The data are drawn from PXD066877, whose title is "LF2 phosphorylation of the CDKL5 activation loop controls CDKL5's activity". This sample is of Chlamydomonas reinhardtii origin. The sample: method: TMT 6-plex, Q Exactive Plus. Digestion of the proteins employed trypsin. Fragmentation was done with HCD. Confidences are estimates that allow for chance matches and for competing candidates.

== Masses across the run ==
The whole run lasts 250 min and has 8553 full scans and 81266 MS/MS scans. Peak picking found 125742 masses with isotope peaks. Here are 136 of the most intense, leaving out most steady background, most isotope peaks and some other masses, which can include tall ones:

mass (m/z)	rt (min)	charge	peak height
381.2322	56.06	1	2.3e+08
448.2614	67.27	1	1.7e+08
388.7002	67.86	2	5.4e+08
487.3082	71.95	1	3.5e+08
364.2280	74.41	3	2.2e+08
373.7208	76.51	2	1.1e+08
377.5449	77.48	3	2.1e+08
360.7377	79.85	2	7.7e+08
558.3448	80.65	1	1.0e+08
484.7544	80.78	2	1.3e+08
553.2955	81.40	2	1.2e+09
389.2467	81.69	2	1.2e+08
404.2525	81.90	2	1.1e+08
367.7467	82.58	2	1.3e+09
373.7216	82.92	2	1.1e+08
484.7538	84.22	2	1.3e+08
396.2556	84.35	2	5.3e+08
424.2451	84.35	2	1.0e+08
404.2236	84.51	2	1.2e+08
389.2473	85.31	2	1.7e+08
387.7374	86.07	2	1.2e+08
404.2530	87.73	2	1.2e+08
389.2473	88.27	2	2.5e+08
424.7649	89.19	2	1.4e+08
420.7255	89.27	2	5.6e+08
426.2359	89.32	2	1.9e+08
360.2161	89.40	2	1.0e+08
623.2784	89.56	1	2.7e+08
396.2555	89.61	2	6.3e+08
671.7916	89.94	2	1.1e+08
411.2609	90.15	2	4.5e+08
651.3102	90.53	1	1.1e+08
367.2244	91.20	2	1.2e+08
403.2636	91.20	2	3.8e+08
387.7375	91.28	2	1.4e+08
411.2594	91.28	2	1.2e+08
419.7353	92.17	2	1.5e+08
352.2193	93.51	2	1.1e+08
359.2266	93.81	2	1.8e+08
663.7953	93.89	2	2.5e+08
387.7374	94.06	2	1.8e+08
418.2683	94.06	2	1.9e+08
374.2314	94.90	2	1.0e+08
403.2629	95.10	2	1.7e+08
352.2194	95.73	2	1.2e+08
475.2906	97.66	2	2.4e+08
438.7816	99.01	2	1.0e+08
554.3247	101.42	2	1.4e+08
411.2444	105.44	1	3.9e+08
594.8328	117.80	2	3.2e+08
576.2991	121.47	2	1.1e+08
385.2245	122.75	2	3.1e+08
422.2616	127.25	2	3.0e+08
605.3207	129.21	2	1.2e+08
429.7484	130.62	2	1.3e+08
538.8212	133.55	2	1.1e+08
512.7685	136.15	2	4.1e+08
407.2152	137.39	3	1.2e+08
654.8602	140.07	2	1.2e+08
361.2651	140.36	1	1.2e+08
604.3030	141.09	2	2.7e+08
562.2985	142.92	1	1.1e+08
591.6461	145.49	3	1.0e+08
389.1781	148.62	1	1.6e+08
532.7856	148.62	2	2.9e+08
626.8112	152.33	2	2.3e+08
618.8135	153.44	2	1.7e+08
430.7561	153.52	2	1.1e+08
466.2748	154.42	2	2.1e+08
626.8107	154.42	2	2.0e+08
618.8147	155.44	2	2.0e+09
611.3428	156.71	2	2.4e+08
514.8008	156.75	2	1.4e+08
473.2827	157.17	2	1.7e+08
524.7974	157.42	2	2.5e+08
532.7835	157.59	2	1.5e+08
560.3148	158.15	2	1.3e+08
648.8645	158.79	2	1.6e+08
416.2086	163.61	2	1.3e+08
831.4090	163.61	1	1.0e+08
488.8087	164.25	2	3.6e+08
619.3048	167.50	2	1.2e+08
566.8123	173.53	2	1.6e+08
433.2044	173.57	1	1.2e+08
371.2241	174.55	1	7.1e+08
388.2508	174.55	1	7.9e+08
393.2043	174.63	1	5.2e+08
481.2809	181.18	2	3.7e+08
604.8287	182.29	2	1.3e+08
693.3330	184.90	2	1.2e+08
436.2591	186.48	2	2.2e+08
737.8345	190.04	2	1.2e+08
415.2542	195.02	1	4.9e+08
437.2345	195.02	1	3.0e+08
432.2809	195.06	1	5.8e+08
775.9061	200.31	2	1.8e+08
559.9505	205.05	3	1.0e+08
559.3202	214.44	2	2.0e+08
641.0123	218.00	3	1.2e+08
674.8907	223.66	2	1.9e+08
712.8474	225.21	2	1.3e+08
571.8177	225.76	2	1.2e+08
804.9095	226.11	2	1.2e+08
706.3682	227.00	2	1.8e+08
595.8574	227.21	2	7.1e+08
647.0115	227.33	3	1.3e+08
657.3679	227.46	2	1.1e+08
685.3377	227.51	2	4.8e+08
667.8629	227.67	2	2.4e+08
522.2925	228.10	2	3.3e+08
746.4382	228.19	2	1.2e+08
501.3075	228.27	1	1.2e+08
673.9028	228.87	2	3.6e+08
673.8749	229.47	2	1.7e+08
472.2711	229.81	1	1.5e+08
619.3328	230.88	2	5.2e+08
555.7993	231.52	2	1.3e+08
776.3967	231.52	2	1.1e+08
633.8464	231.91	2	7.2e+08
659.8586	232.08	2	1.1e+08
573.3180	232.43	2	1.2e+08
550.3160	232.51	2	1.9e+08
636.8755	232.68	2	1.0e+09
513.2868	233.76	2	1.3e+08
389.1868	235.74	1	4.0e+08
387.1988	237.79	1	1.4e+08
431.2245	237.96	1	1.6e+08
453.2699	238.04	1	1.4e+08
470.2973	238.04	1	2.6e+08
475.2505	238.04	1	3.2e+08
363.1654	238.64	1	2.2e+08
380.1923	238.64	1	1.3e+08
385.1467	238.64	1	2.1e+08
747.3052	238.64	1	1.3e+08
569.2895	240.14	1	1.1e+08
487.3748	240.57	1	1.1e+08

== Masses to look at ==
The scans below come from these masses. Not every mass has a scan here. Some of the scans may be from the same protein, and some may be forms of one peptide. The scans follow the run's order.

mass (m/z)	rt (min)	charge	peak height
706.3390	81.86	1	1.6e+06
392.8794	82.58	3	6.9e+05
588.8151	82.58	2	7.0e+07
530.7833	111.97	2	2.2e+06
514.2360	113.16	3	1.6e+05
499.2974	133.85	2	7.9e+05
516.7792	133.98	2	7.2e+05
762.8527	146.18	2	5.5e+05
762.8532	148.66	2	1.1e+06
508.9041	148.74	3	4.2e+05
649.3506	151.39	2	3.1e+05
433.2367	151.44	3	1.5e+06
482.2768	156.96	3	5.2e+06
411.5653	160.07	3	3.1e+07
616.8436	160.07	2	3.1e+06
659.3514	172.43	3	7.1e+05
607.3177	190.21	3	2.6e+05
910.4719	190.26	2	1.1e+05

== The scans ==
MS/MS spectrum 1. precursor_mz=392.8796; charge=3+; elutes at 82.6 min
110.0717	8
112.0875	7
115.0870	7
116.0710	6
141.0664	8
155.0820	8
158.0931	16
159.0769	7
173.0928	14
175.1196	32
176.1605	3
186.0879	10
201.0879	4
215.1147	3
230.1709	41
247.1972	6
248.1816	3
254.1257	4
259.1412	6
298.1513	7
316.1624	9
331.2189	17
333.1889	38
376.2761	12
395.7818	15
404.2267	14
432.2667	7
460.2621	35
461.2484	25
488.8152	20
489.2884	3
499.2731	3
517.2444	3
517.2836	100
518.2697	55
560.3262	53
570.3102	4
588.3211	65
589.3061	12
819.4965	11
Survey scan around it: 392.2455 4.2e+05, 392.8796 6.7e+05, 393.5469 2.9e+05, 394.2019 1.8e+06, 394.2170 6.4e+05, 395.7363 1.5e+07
Identified fragments:
  112.0875 imm R-17
  141.0664 int GT-18
  158.0931 y1-17
  159.0769 int GT
  175.1196 y1
  186.0879 int AGG
  230.1709 whole tag
  259.1412 y2-17
  316.1624 y3-17
  331.2189 b1
  333.1889 y3
  404.2267 y4
  432.2667 a2
  460.2621 b2
  461.2484 y5
  489.2884 a3
  499.2731 b3-18
  517.2836 b3
  518.2697 y6
  560.3262 a4
  570.3102 b4-18
  588.3211 b4
  589.3061 y7
Peptide: [+229.1629]-TEGAAGGAGTR - 0.90
Source protein: Dynein-1-beta heavy chain, flagellar inner arm I1 complex (DHC10, Q9MBF8)

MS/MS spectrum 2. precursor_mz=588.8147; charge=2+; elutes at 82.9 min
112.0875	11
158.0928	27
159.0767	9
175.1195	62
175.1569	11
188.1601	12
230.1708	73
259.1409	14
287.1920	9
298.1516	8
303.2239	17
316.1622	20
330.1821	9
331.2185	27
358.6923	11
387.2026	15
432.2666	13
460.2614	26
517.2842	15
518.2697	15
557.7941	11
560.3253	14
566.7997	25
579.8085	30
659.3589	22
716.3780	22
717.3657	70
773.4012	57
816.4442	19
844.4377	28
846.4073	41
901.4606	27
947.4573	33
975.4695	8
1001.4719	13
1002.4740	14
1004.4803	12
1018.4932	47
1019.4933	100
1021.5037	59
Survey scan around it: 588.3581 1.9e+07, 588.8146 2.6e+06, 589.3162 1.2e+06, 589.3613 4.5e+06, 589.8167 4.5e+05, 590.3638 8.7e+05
Same neutral mass as scan 1, in a different charge state and at about the same time. The peaks in common include scan 1's b1, b2, b3, y1 and y6.
Identified fragments:
  112.0875 imm R-17
  158.0928 y1-17
  159.0767 int GT
  175.1195 y1
  230.1708 whole tag
  259.1409 y2-17
  303.2239 a1
  316.1622 y3-17
  331.2185 b1
  387.2026 y4-17
  432.2666 a2
  460.2614 b2
  517.2842 b3
  518.2697 y6
  579.8085 precursor-18^2+
  659.3589 b5
  716.3780 b6
  717.3657 y9
  773.4012 b7
  816.4442 a8
  844.4377 b8
  846.4073 y10
  901.4606 b9
Peptide: [+229.1629]-TEGAAGGAGTR - 0.99
Source protein: Dynein-1-beta heavy chain, flagellar inner arm I1 complex (DHC10, Q9MBF8)

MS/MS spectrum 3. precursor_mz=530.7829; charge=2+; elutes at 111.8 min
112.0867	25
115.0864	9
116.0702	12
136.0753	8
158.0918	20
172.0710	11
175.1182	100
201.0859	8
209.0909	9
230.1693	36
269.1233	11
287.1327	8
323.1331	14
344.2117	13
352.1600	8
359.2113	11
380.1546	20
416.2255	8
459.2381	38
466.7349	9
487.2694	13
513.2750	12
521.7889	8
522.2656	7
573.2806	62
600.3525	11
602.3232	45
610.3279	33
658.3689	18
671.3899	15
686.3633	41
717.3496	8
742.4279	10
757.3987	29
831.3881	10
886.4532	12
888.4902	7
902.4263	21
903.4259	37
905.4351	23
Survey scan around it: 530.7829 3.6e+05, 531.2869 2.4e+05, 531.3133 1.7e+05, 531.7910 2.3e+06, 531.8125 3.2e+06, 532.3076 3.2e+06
Identified fragments:
  112.0867 imm R-17
  158.0918 y1-17
  175.1182 y1
  201.0859 int AE
  230.1693 whole tag
  287.1327 y2-17
  344.2117 b1
  459.2381 b2
  522.2656 precursor-17^2+
  573.2806 b3
  602.3232 y5
  658.3689 a4
  686.3633 b4
  717.3496 y6
  757.3987 b5
Peptide: [+229.1629]-NDNLAER - 0.99
Source protein: Dynein-1-beta heavy chain, flagellar inner arm I1 complex (DHC10, Q9MBF8)

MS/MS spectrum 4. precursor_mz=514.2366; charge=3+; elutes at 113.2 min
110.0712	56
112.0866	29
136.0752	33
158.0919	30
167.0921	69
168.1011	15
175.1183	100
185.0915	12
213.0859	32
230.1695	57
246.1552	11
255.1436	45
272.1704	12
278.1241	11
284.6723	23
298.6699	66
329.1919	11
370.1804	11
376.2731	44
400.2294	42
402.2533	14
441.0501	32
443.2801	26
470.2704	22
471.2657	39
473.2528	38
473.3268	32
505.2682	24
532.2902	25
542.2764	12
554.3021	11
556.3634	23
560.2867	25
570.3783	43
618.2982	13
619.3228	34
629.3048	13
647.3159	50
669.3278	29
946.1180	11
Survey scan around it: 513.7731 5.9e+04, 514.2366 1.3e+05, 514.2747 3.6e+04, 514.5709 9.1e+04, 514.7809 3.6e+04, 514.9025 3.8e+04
Identified fragments:
  112.0866 imm R-17
  158.0919 y1-17
  175.1183 y1
  230.1695 whole tag
  329.1919 y3-64
  400.2294 y4-64
  471.2657 y5-64
  473.2528 b3
  532.2902 a4
  542.2764 b4-18
  560.2867 b4
  618.2982 y6-64
  619.3228 a5
  629.3048 b5-18
  647.3159 b5
Peptide: [+229.1629]-DAGSSPDM[+15.9949]AAAM[+15.9949]R - 0.90
Source protein: Uncharacterized protein (CHLRE_16g674600v5, A0A2K3CVH4)

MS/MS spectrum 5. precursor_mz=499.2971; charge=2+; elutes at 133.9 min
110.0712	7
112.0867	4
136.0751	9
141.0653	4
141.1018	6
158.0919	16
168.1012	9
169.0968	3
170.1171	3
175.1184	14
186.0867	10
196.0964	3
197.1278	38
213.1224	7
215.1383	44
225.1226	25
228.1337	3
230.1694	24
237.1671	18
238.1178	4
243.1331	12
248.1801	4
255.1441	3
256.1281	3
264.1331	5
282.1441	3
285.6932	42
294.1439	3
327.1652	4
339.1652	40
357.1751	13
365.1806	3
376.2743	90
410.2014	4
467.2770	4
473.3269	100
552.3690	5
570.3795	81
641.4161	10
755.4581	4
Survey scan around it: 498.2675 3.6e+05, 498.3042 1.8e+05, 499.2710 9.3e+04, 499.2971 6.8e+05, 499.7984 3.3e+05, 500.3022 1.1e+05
Identified fragments:
  141.1018 int AP-28
  158.0919 int NA-28
  169.0968 int AP
  186.0867 int NA
  215.1383 a2
  225.1226 b2-18
  228.1337 int IN
  230.1694 whole tag
  243.1331 b2
  339.1652 b3-18
  357.1751 b3
  376.2743 y1
  410.2014 b4-18
  473.3269 y2
  552.3690 y3-18
  570.3795 y3
  641.4161 y4
  755.4581 y5
Peptide: EINAPPK[+229.1629] - 0.99
Source protein: Dynein-1-beta heavy chain, flagellar inner arm I1 complex (DHC10, Q9MBF8)

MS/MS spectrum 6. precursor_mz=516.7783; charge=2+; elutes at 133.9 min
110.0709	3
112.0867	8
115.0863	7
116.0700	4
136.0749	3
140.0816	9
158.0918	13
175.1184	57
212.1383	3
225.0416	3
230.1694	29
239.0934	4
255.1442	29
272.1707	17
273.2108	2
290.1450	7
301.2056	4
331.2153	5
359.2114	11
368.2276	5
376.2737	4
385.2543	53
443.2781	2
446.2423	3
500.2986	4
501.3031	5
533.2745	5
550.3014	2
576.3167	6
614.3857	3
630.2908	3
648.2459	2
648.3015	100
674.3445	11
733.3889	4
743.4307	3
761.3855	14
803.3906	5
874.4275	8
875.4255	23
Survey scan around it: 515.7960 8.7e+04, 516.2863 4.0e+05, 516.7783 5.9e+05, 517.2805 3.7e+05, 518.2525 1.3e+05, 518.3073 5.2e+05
Identified fragments:
  112.0867 imm R-17
  158.0918 y1-17
  175.1184 y1
  230.1694 whole tag
  255.1442 y2-17
  272.1707 y2
  331.2153 a1
  359.2114 b1
  368.2276 y3-17
  385.2543 y3
  446.2423 b2
  533.2745 b3
  630.2908 b4-18
  648.3015 b4
  674.3445 y6
  733.3889 a5
  761.3855 b5
Peptide: [+229.1629]-ESSDLPR - 0.99
Source protein: Uncharacterized protein (CHLRE_16g674600v5, A0A2K3CVH4)

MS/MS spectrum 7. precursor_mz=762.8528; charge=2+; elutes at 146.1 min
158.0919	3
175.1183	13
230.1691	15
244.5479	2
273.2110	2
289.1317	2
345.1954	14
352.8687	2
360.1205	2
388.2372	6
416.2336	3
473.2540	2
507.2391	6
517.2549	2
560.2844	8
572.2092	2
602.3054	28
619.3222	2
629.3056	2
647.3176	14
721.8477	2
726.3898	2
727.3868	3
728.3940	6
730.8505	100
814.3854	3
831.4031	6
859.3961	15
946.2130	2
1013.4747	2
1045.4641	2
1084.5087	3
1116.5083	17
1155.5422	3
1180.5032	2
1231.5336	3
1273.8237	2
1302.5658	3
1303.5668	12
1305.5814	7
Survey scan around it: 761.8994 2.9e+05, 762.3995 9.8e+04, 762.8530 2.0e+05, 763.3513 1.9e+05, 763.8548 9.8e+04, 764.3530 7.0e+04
Relative to scan 4, the neutral mass is about 16.00 Da lighter. The peaks in common include scan 4's b3, b4, b5 and y1.
Identified fragments:
  158.0919 y1-17
  175.1183 y1
  230.1691 whole tag
  289.1317 y2-17
  345.1954 b1
  360.1205 int PDM[+15.9949]
  388.2372 a2
  416.2336 b2
  473.2540 b3
  560.2844 b4
  602.3054 y6-64
  619.3222 a5
  629.3056 b5-18
  647.3176 b5
  730.8505 precursor-64^2+
  814.3854 y8-64
  831.4031 a7
  859.3961 b7
  1013.4747 b9-64
  1045.4641 y11-64
  1084.5087 b10-64
  1116.5083 y12-64
  1155.5422 b11-64
  1180.5032 y12
Peptide: [+229.1629]-DAGSSPDM[+15.9949]AAAMR - 0.90; [+229.1629]-DAGSSPDMAAAM[+15.9949]R - 0.05
Source protein: Uncharacterized protein (CHLRE_16g674600v5, A0A2K3CVH4)

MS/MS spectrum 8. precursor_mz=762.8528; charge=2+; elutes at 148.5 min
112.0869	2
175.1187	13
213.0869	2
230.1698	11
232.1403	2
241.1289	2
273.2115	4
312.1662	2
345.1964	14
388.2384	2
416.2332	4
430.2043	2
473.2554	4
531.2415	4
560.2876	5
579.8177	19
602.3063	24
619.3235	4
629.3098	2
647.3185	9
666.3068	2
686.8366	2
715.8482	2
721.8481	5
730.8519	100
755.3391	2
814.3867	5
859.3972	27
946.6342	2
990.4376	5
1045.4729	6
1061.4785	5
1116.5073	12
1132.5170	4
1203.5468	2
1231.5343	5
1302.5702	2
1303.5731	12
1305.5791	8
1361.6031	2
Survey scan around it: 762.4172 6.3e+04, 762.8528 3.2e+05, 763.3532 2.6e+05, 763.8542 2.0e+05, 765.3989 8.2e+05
The same precursor as scan 7, but 2 min later. A modification may sit on another residue here, which would move the fragments between the two sites. Shared peaks include scan 7's b1, b2, b3, b4, b5, b7 and y1.
Identified fragments:
  112.0869 imm R-17
  175.1187 y1
  230.1698 whole tag
  345.1964 b1
  388.2384 a2
  416.2332 b2
  473.2554 b3
  560.2876 b4
  602.3063 y6-64
  619.3235 a5
  629.3098 b5-18
  647.3185 b5
  666.3068 y6
  730.8519 precursor-64^2+
  814.3867 y8-64
  859.3972 b7
  990.4376 b8
  1045.4729 y11-64
  1061.4785 b9
  1116.5073 y12-64
  1132.5170 b10
  1203.5468 b11
Peptide: [+229.1629]-DAGSSPDMAAAM[+15.9949]R - 0.99
Source protein: Uncharacterized protein (CHLRE_16g674600v5, A0A2K3CVH4)

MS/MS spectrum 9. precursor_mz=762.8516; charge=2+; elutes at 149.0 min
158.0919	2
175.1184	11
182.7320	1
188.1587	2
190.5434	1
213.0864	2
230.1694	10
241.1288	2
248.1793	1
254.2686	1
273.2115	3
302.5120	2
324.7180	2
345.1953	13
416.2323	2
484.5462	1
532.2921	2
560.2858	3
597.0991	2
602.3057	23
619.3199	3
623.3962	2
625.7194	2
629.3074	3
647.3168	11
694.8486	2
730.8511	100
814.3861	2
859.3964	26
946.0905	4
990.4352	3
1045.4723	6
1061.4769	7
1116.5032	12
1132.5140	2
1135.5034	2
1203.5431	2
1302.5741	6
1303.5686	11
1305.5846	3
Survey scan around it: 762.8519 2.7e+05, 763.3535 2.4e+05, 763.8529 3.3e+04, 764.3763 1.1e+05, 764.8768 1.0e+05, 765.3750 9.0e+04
The same precursor as scan 7, but 3 min later. A modification may sit on another residue here, which would move the fragments between the two sites. Shared peaks include that scan's b1, b2, b4, b5, b7 and y1.
Identified fragments:
  158.0919 y1-17
  175.1184 y1
  230.1694 whole tag
  345.1953 b1
  416.2323 b2
  532.2921 a4
  560.2858 b4
  602.3057 y6-64
  619.3199 a5
  629.3074 b5-18
  647.3168 b5
  730.8511 precursor-64^2+
  814.3861 y8-64
  859.3964 b7
  990.4352 b8
  1045.4723 y11-64
  1061.4769 b9
  1116.5032 y12-64
  1132.5140 b10
  1203.5431 b11
Peptide: [+229.1629]-DAGSSPDMAAAM[+15.9949]R - 0.99
Source protein: Uncharacterized protein (CHLRE_16g674600v5, A0A2K3CVH4)

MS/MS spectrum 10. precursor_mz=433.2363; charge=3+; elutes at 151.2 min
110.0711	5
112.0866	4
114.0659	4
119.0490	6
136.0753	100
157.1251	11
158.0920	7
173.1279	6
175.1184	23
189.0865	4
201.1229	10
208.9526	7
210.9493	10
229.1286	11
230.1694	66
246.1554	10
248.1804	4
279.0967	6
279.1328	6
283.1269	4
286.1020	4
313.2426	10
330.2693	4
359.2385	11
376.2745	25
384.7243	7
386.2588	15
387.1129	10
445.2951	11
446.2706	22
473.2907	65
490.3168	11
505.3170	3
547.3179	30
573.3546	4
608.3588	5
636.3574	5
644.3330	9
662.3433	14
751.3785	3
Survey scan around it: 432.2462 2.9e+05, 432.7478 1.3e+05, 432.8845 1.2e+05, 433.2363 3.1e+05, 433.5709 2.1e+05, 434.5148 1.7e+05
Identified fragments:
  112.0866 imm R-17
  136.0753 imm Y
  158.0920 y1-17
  173.1279 int SI-28
  175.1184 y1
  189.0865 int TS
  201.1229 int SI
  229.1286 y2-17
  230.1694 whole tag
  246.1554 y2
  279.0967 int YD
  359.2385 y3
  445.2951 a2
  446.2706 y4
  473.2907 b2
  547.3179 y5
  608.3588 a3
  636.3574 b3
  644.3330 y6-18
  662.3433 y6
  751.3785 b4
Peptide: DK[+229.1629]YDTSIAR - 0.99
Source protein: Dynein-1-beta heavy chain, flagellar inner arm I1 complex (DHC10, Q9MBF8)

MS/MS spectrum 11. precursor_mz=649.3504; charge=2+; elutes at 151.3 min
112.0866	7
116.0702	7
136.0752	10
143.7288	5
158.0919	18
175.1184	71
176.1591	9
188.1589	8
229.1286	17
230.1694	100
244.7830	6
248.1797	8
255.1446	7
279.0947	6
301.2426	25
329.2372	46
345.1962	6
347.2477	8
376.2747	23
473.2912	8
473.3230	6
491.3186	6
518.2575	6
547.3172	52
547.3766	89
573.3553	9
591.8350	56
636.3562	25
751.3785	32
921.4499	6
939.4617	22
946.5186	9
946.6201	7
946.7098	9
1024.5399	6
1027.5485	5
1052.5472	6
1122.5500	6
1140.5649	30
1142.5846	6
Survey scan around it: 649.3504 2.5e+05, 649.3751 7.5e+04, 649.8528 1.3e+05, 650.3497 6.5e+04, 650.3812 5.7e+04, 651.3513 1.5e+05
Same neutral mass as scan 10, at another charge and at about the same time. The peaks in common include scan 10's b2, b3, b4, y1 and y5.
Identified fragments:
  112.0866 imm R-17
  136.0752 imm Y
  158.0919 y1-17
  175.1184 y1
  229.1286 y2-17
  230.1694 whole tag
  279.0947 int YD
  473.2912 b2
  518.2575 b7-17^2+
  547.3172 y5
  591.8350 y8^2+
  636.3562 b3
  751.3785 b4
  921.4499 b6-18
  939.4617 b6
  1052.5472 b7
Peptide: DK[+229.1629]YDTSIAR - 0.99
Source protein: Dynein-1-beta heavy chain, flagellar inner arm I1 complex (DHC10, Q9MBF8)

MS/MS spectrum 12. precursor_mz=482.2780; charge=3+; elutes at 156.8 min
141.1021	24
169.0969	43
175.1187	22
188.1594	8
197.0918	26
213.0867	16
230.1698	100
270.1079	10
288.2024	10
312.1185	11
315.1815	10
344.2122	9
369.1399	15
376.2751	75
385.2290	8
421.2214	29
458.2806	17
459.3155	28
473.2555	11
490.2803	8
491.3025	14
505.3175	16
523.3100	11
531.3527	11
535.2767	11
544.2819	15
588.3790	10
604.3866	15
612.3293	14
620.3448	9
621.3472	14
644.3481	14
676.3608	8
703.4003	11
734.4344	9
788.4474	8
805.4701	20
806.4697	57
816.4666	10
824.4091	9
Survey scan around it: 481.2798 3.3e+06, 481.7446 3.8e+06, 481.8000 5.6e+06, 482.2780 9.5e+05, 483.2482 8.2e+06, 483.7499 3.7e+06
Identified fragments:
  230.1698 whole tag
  315.1815 b3^2+
  344.2122 b1
  376.2751 y1
  421.2214 b5^2+
  473.2555 b2
  491.3025 y2
  535.2767 b7^2+
  604.3866 y3
  612.3293 b3-17
  816.4666 y5
  824.4091 b5-17
Peptide: [+229.1629]-NERPDLDK[+229.1629] - 0.99
Source protein: Dynein-1-beta heavy chain, flagellar inner arm I1 complex (DHC10, Q9MBF8)

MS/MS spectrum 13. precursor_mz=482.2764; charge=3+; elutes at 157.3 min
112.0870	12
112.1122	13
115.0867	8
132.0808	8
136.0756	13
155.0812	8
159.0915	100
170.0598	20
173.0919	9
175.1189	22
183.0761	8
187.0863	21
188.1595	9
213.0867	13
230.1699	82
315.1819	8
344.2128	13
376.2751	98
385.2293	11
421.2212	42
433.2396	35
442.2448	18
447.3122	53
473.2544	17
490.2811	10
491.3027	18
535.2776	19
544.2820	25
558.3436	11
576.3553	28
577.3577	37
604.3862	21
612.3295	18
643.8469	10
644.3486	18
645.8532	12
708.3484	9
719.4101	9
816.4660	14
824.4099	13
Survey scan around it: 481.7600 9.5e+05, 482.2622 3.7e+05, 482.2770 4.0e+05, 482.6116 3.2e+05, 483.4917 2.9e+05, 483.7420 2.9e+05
The same precursor as scan 12. Recurring here: that scan's b2, b3^2+, b5^2+, b7^2+, y1, y2, y3 and y5.
Identified fragments:
  112.0870 imm R-17
  230.1699 whole tag
  315.1819 b3^2+
  344.2128 b1
  376.2751 y1
  421.2212 b5^2+
  473.2544 b2
  491.3027 y2
  535.2776 b7^2+
  604.3862 y3
  612.3295 b3-17
  719.4101 y4
  816.4660 y5
  824.4099 b5-17
Peptide: [+229.1629]-NERPDLDK[+229.1629] - 0.99
Source protein: Dynein-1-beta heavy chain, flagellar inner arm I1 complex (DHC10, Q9MBF8)

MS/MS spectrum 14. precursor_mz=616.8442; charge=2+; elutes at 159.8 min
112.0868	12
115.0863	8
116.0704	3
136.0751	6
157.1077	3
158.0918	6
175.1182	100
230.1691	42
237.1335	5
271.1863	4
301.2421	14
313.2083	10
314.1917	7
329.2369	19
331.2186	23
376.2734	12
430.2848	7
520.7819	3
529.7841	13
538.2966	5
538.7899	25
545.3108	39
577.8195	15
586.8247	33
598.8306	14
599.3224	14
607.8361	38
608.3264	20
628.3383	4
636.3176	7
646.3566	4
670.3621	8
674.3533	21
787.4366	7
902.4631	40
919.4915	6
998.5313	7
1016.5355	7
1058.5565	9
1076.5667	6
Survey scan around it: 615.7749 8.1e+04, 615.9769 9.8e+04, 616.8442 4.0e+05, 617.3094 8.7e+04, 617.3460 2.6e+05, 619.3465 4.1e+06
Identified fragments:
  112.0868 imm R-17
  157.1077 y1-18
  158.0918 y1-17
  175.1182 y1
  230.1691 whole tag
  301.2421 a1
  313.2083 y2-18
  314.1917 y2-17
  329.2369 b1
  331.2186 y2
  430.2848 b2
  520.7819 b7-18^2+
  529.7841 b7^2+
  545.3108 b3
  607.8361 precursor-18^2+
  608.3264 precursor-17^2+
  646.3566 a4
  670.3621 y5-18
  674.3533 b4
  787.4366 b5
  902.4631 b6
  1058.5565 b7
Peptide: [+229.1629]-VTDELDRR - 0.99
Source protein: Dynein-1-beta heavy chain, flagellar inner arm I1 complex (DHC10, Q9MBF8)

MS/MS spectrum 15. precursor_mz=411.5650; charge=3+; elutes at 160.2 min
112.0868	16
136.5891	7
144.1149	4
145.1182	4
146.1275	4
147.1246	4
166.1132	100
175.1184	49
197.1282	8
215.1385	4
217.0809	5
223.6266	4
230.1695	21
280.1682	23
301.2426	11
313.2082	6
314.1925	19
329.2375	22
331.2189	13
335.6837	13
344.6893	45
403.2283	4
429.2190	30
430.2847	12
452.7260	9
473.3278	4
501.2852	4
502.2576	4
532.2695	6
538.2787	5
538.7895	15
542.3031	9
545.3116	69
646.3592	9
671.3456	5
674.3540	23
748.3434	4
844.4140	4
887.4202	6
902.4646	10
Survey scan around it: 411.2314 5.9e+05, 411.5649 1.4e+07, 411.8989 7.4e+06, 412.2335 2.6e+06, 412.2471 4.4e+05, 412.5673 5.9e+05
The same neutral mass as scan 14, in a different charge state and at about the same time. The peaks in common include scan 14's b1, b2, b3, b4, b6, y1 and y2.
Identified fragments:
  112.0868 imm R-17
  166.1132 y2^2+
  175.1184 y1
  217.0809 int TD
  223.6266 y3^2+
  230.1695 whole tag
  280.1682 y4^2+
  301.2426 a1
  313.2082 y2-18
  314.1925 y2-17
  329.2375 b1
  331.2189 y2
  335.6837 y5-18^2+
  344.6893 y5^2+
  429.2190 y3-17
  430.2847 b2
  452.7260 y7^2+
  542.3031 y4-17
  545.3116 b3
  646.3592 a4
  671.3456 y5-17
  674.3540 b4
  887.4202 y7-17
  902.4646 b6
Peptide: [+229.1629]-VTDELDRR - 0.99
Source protein: Dynein-1-beta heavy chain, flagellar inner arm I1 complex (DHC10, Q9MBF8)

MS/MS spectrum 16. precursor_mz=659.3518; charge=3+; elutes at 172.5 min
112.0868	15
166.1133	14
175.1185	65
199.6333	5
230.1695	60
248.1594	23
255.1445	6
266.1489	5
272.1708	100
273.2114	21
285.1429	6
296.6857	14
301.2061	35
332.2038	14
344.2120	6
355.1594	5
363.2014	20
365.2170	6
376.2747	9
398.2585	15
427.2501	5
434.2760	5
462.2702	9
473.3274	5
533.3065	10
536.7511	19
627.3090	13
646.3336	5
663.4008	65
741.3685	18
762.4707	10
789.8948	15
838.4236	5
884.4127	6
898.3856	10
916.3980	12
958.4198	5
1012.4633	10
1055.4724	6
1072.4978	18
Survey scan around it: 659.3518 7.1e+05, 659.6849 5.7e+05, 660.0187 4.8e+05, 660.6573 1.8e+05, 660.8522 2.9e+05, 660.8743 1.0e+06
Identified fragments:
  112.0868 imm R-17
  166.1133 y2^2+
  175.1185 y1
  230.1695 whole tag
  266.1489 int PPA
  273.2114 a1
  301.2061 b1
  355.1594 int PGAE
  363.2014 int PPPA
  365.2170 int PPAV
  398.2585 b2
  462.2702 int PPPAV
  533.3065 int PPPAVA
  536.7511 y9^2+
  663.4008 b5
  741.3685 y14^2+
  762.4707 b6
  789.8948 y15^2+
  838.4236 y16^2+
  958.4198 y8-17
  1055.4724 y9-17
  1072.4978 y9
Peptide: [+229.1629]-APPPAVAAPGAEEEERR - 0.99
Source protein: Bardet-biedl syndrome 7 protein (CHLRE_01g043750v5, A0A2K3E7K9)

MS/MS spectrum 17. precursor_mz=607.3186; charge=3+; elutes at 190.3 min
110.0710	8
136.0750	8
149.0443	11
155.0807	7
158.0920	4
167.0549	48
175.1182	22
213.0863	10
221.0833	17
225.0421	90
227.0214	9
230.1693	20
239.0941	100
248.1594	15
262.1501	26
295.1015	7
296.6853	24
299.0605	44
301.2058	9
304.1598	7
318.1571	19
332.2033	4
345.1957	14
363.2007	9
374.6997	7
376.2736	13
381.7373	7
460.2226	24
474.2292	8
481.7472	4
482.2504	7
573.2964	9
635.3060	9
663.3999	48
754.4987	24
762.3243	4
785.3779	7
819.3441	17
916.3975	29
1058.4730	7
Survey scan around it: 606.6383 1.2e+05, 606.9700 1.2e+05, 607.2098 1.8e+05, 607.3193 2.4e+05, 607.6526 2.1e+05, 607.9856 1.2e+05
Compared with scan 16, the neutral mass is about 156.10 Da lighter. Recurring here: that scan's b1, b5 and y1. Shifted by that mass: that scan's y9 to 916.3975 (y8 here).
Identified fragments:
  158.0920 y1-17
  175.1182 y1
  230.1693 whole tag
  301.2058 b1
  304.1598 y2
  663.3999 b5
  762.3243 y6
  819.3441 y7
  916.3975 y8
  1058.4730 y10
Peptide: [+229.1629]-APPPAVAAPGAEEEER - 0.99
Source protein: Bardet-biedl syndrome 7 protein (CHLRE_01g043750v5, A0A2K3E7K9)

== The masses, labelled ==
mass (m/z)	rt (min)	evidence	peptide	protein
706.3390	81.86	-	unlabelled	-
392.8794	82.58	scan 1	[+229.1629]-TEGAAGGAGTR	DHC10
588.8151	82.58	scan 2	[+229.1629]-TEGAAGGAGTR	DHC10
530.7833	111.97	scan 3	[+229.1629]-NDNLAER	DHC10
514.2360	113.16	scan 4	[+229.1629]-DAGSSPDM[+15.9949]AAAM[+15.9949]R	Uncharacterized protein (A0A2K3CVH4)
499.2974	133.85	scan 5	EINAPPK[+229.1629]	DHC10
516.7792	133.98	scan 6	[+229.1629]-ESSDLPR	Uncharacterized protein (A0A2K3CVH4)
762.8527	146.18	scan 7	[+229.1629]-DAGSSPDM[+15.9949]AAAMR (site uncertain)	Uncharacterized protein (A0A2K3CVH4)
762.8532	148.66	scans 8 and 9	[+229.1629]-DAGSSPDMAAAM[+15.9949]R	Uncharacterized protein (A0A2K3CVH4)
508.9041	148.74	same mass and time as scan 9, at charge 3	[+229.1629]-DAGSSPDMAAAM[+15.9949]R	Uncharacterized protein (A0A2K3CVH4)
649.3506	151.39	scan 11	DK[+229.1629]YDTSIAR	DHC10
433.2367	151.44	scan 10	DK[+229.1629]YDTSIAR	DHC10
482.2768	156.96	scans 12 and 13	[+229.1629]-NERPDLDK[+229.1629]	DHC10
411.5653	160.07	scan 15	[+229.1629]-VTDELDRR	DHC10
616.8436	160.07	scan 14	[+229.1629]-VTDELDRR	DHC10
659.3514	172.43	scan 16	[+229.1629]-APPPAVAAPGAEEEERR	Bardet-biedl syndrome 7 protein (A0A2K3E7K9)
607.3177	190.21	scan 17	[+229.1629]-APPPAVAAPGAEEEER	Bardet-biedl syndrome 7 protein (A0A2K3E7K9)
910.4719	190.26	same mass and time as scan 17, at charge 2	[+229.1629]-APPPAVAAPGAEEEER	Bardet-biedl syndrome 7 protein (A0A2K3E7K9)

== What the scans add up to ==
- Scans 1, 2, 3, 5, 10, 11, 12, 13, 14 and 15: 6 peptides of Dynein-1-beta heavy chain, flagellar inner arm I1 complex (DHC10, Q9MBF8). These scans cover residues 3338-3346, 3611-3618, 3738-3744, 4135-4142, 4226-4236 and 4406-4412 of its 4513 residues.
- Scans 4, 6, 7, 8 and 9: 2 peptides of Uncharacterized protein (CHLRE_16g674600v5, A0A2K3CVH4). These scans cover residues 41-47 and 206-218 of its 652 residues.
- Scans 16 and 17: 2 peptides of Bardet-biedl syndrome 7 protein (CHLRE_01g043750v5, A0A2K3E7K9). These scans cover residues 350-366 of its 750 residues.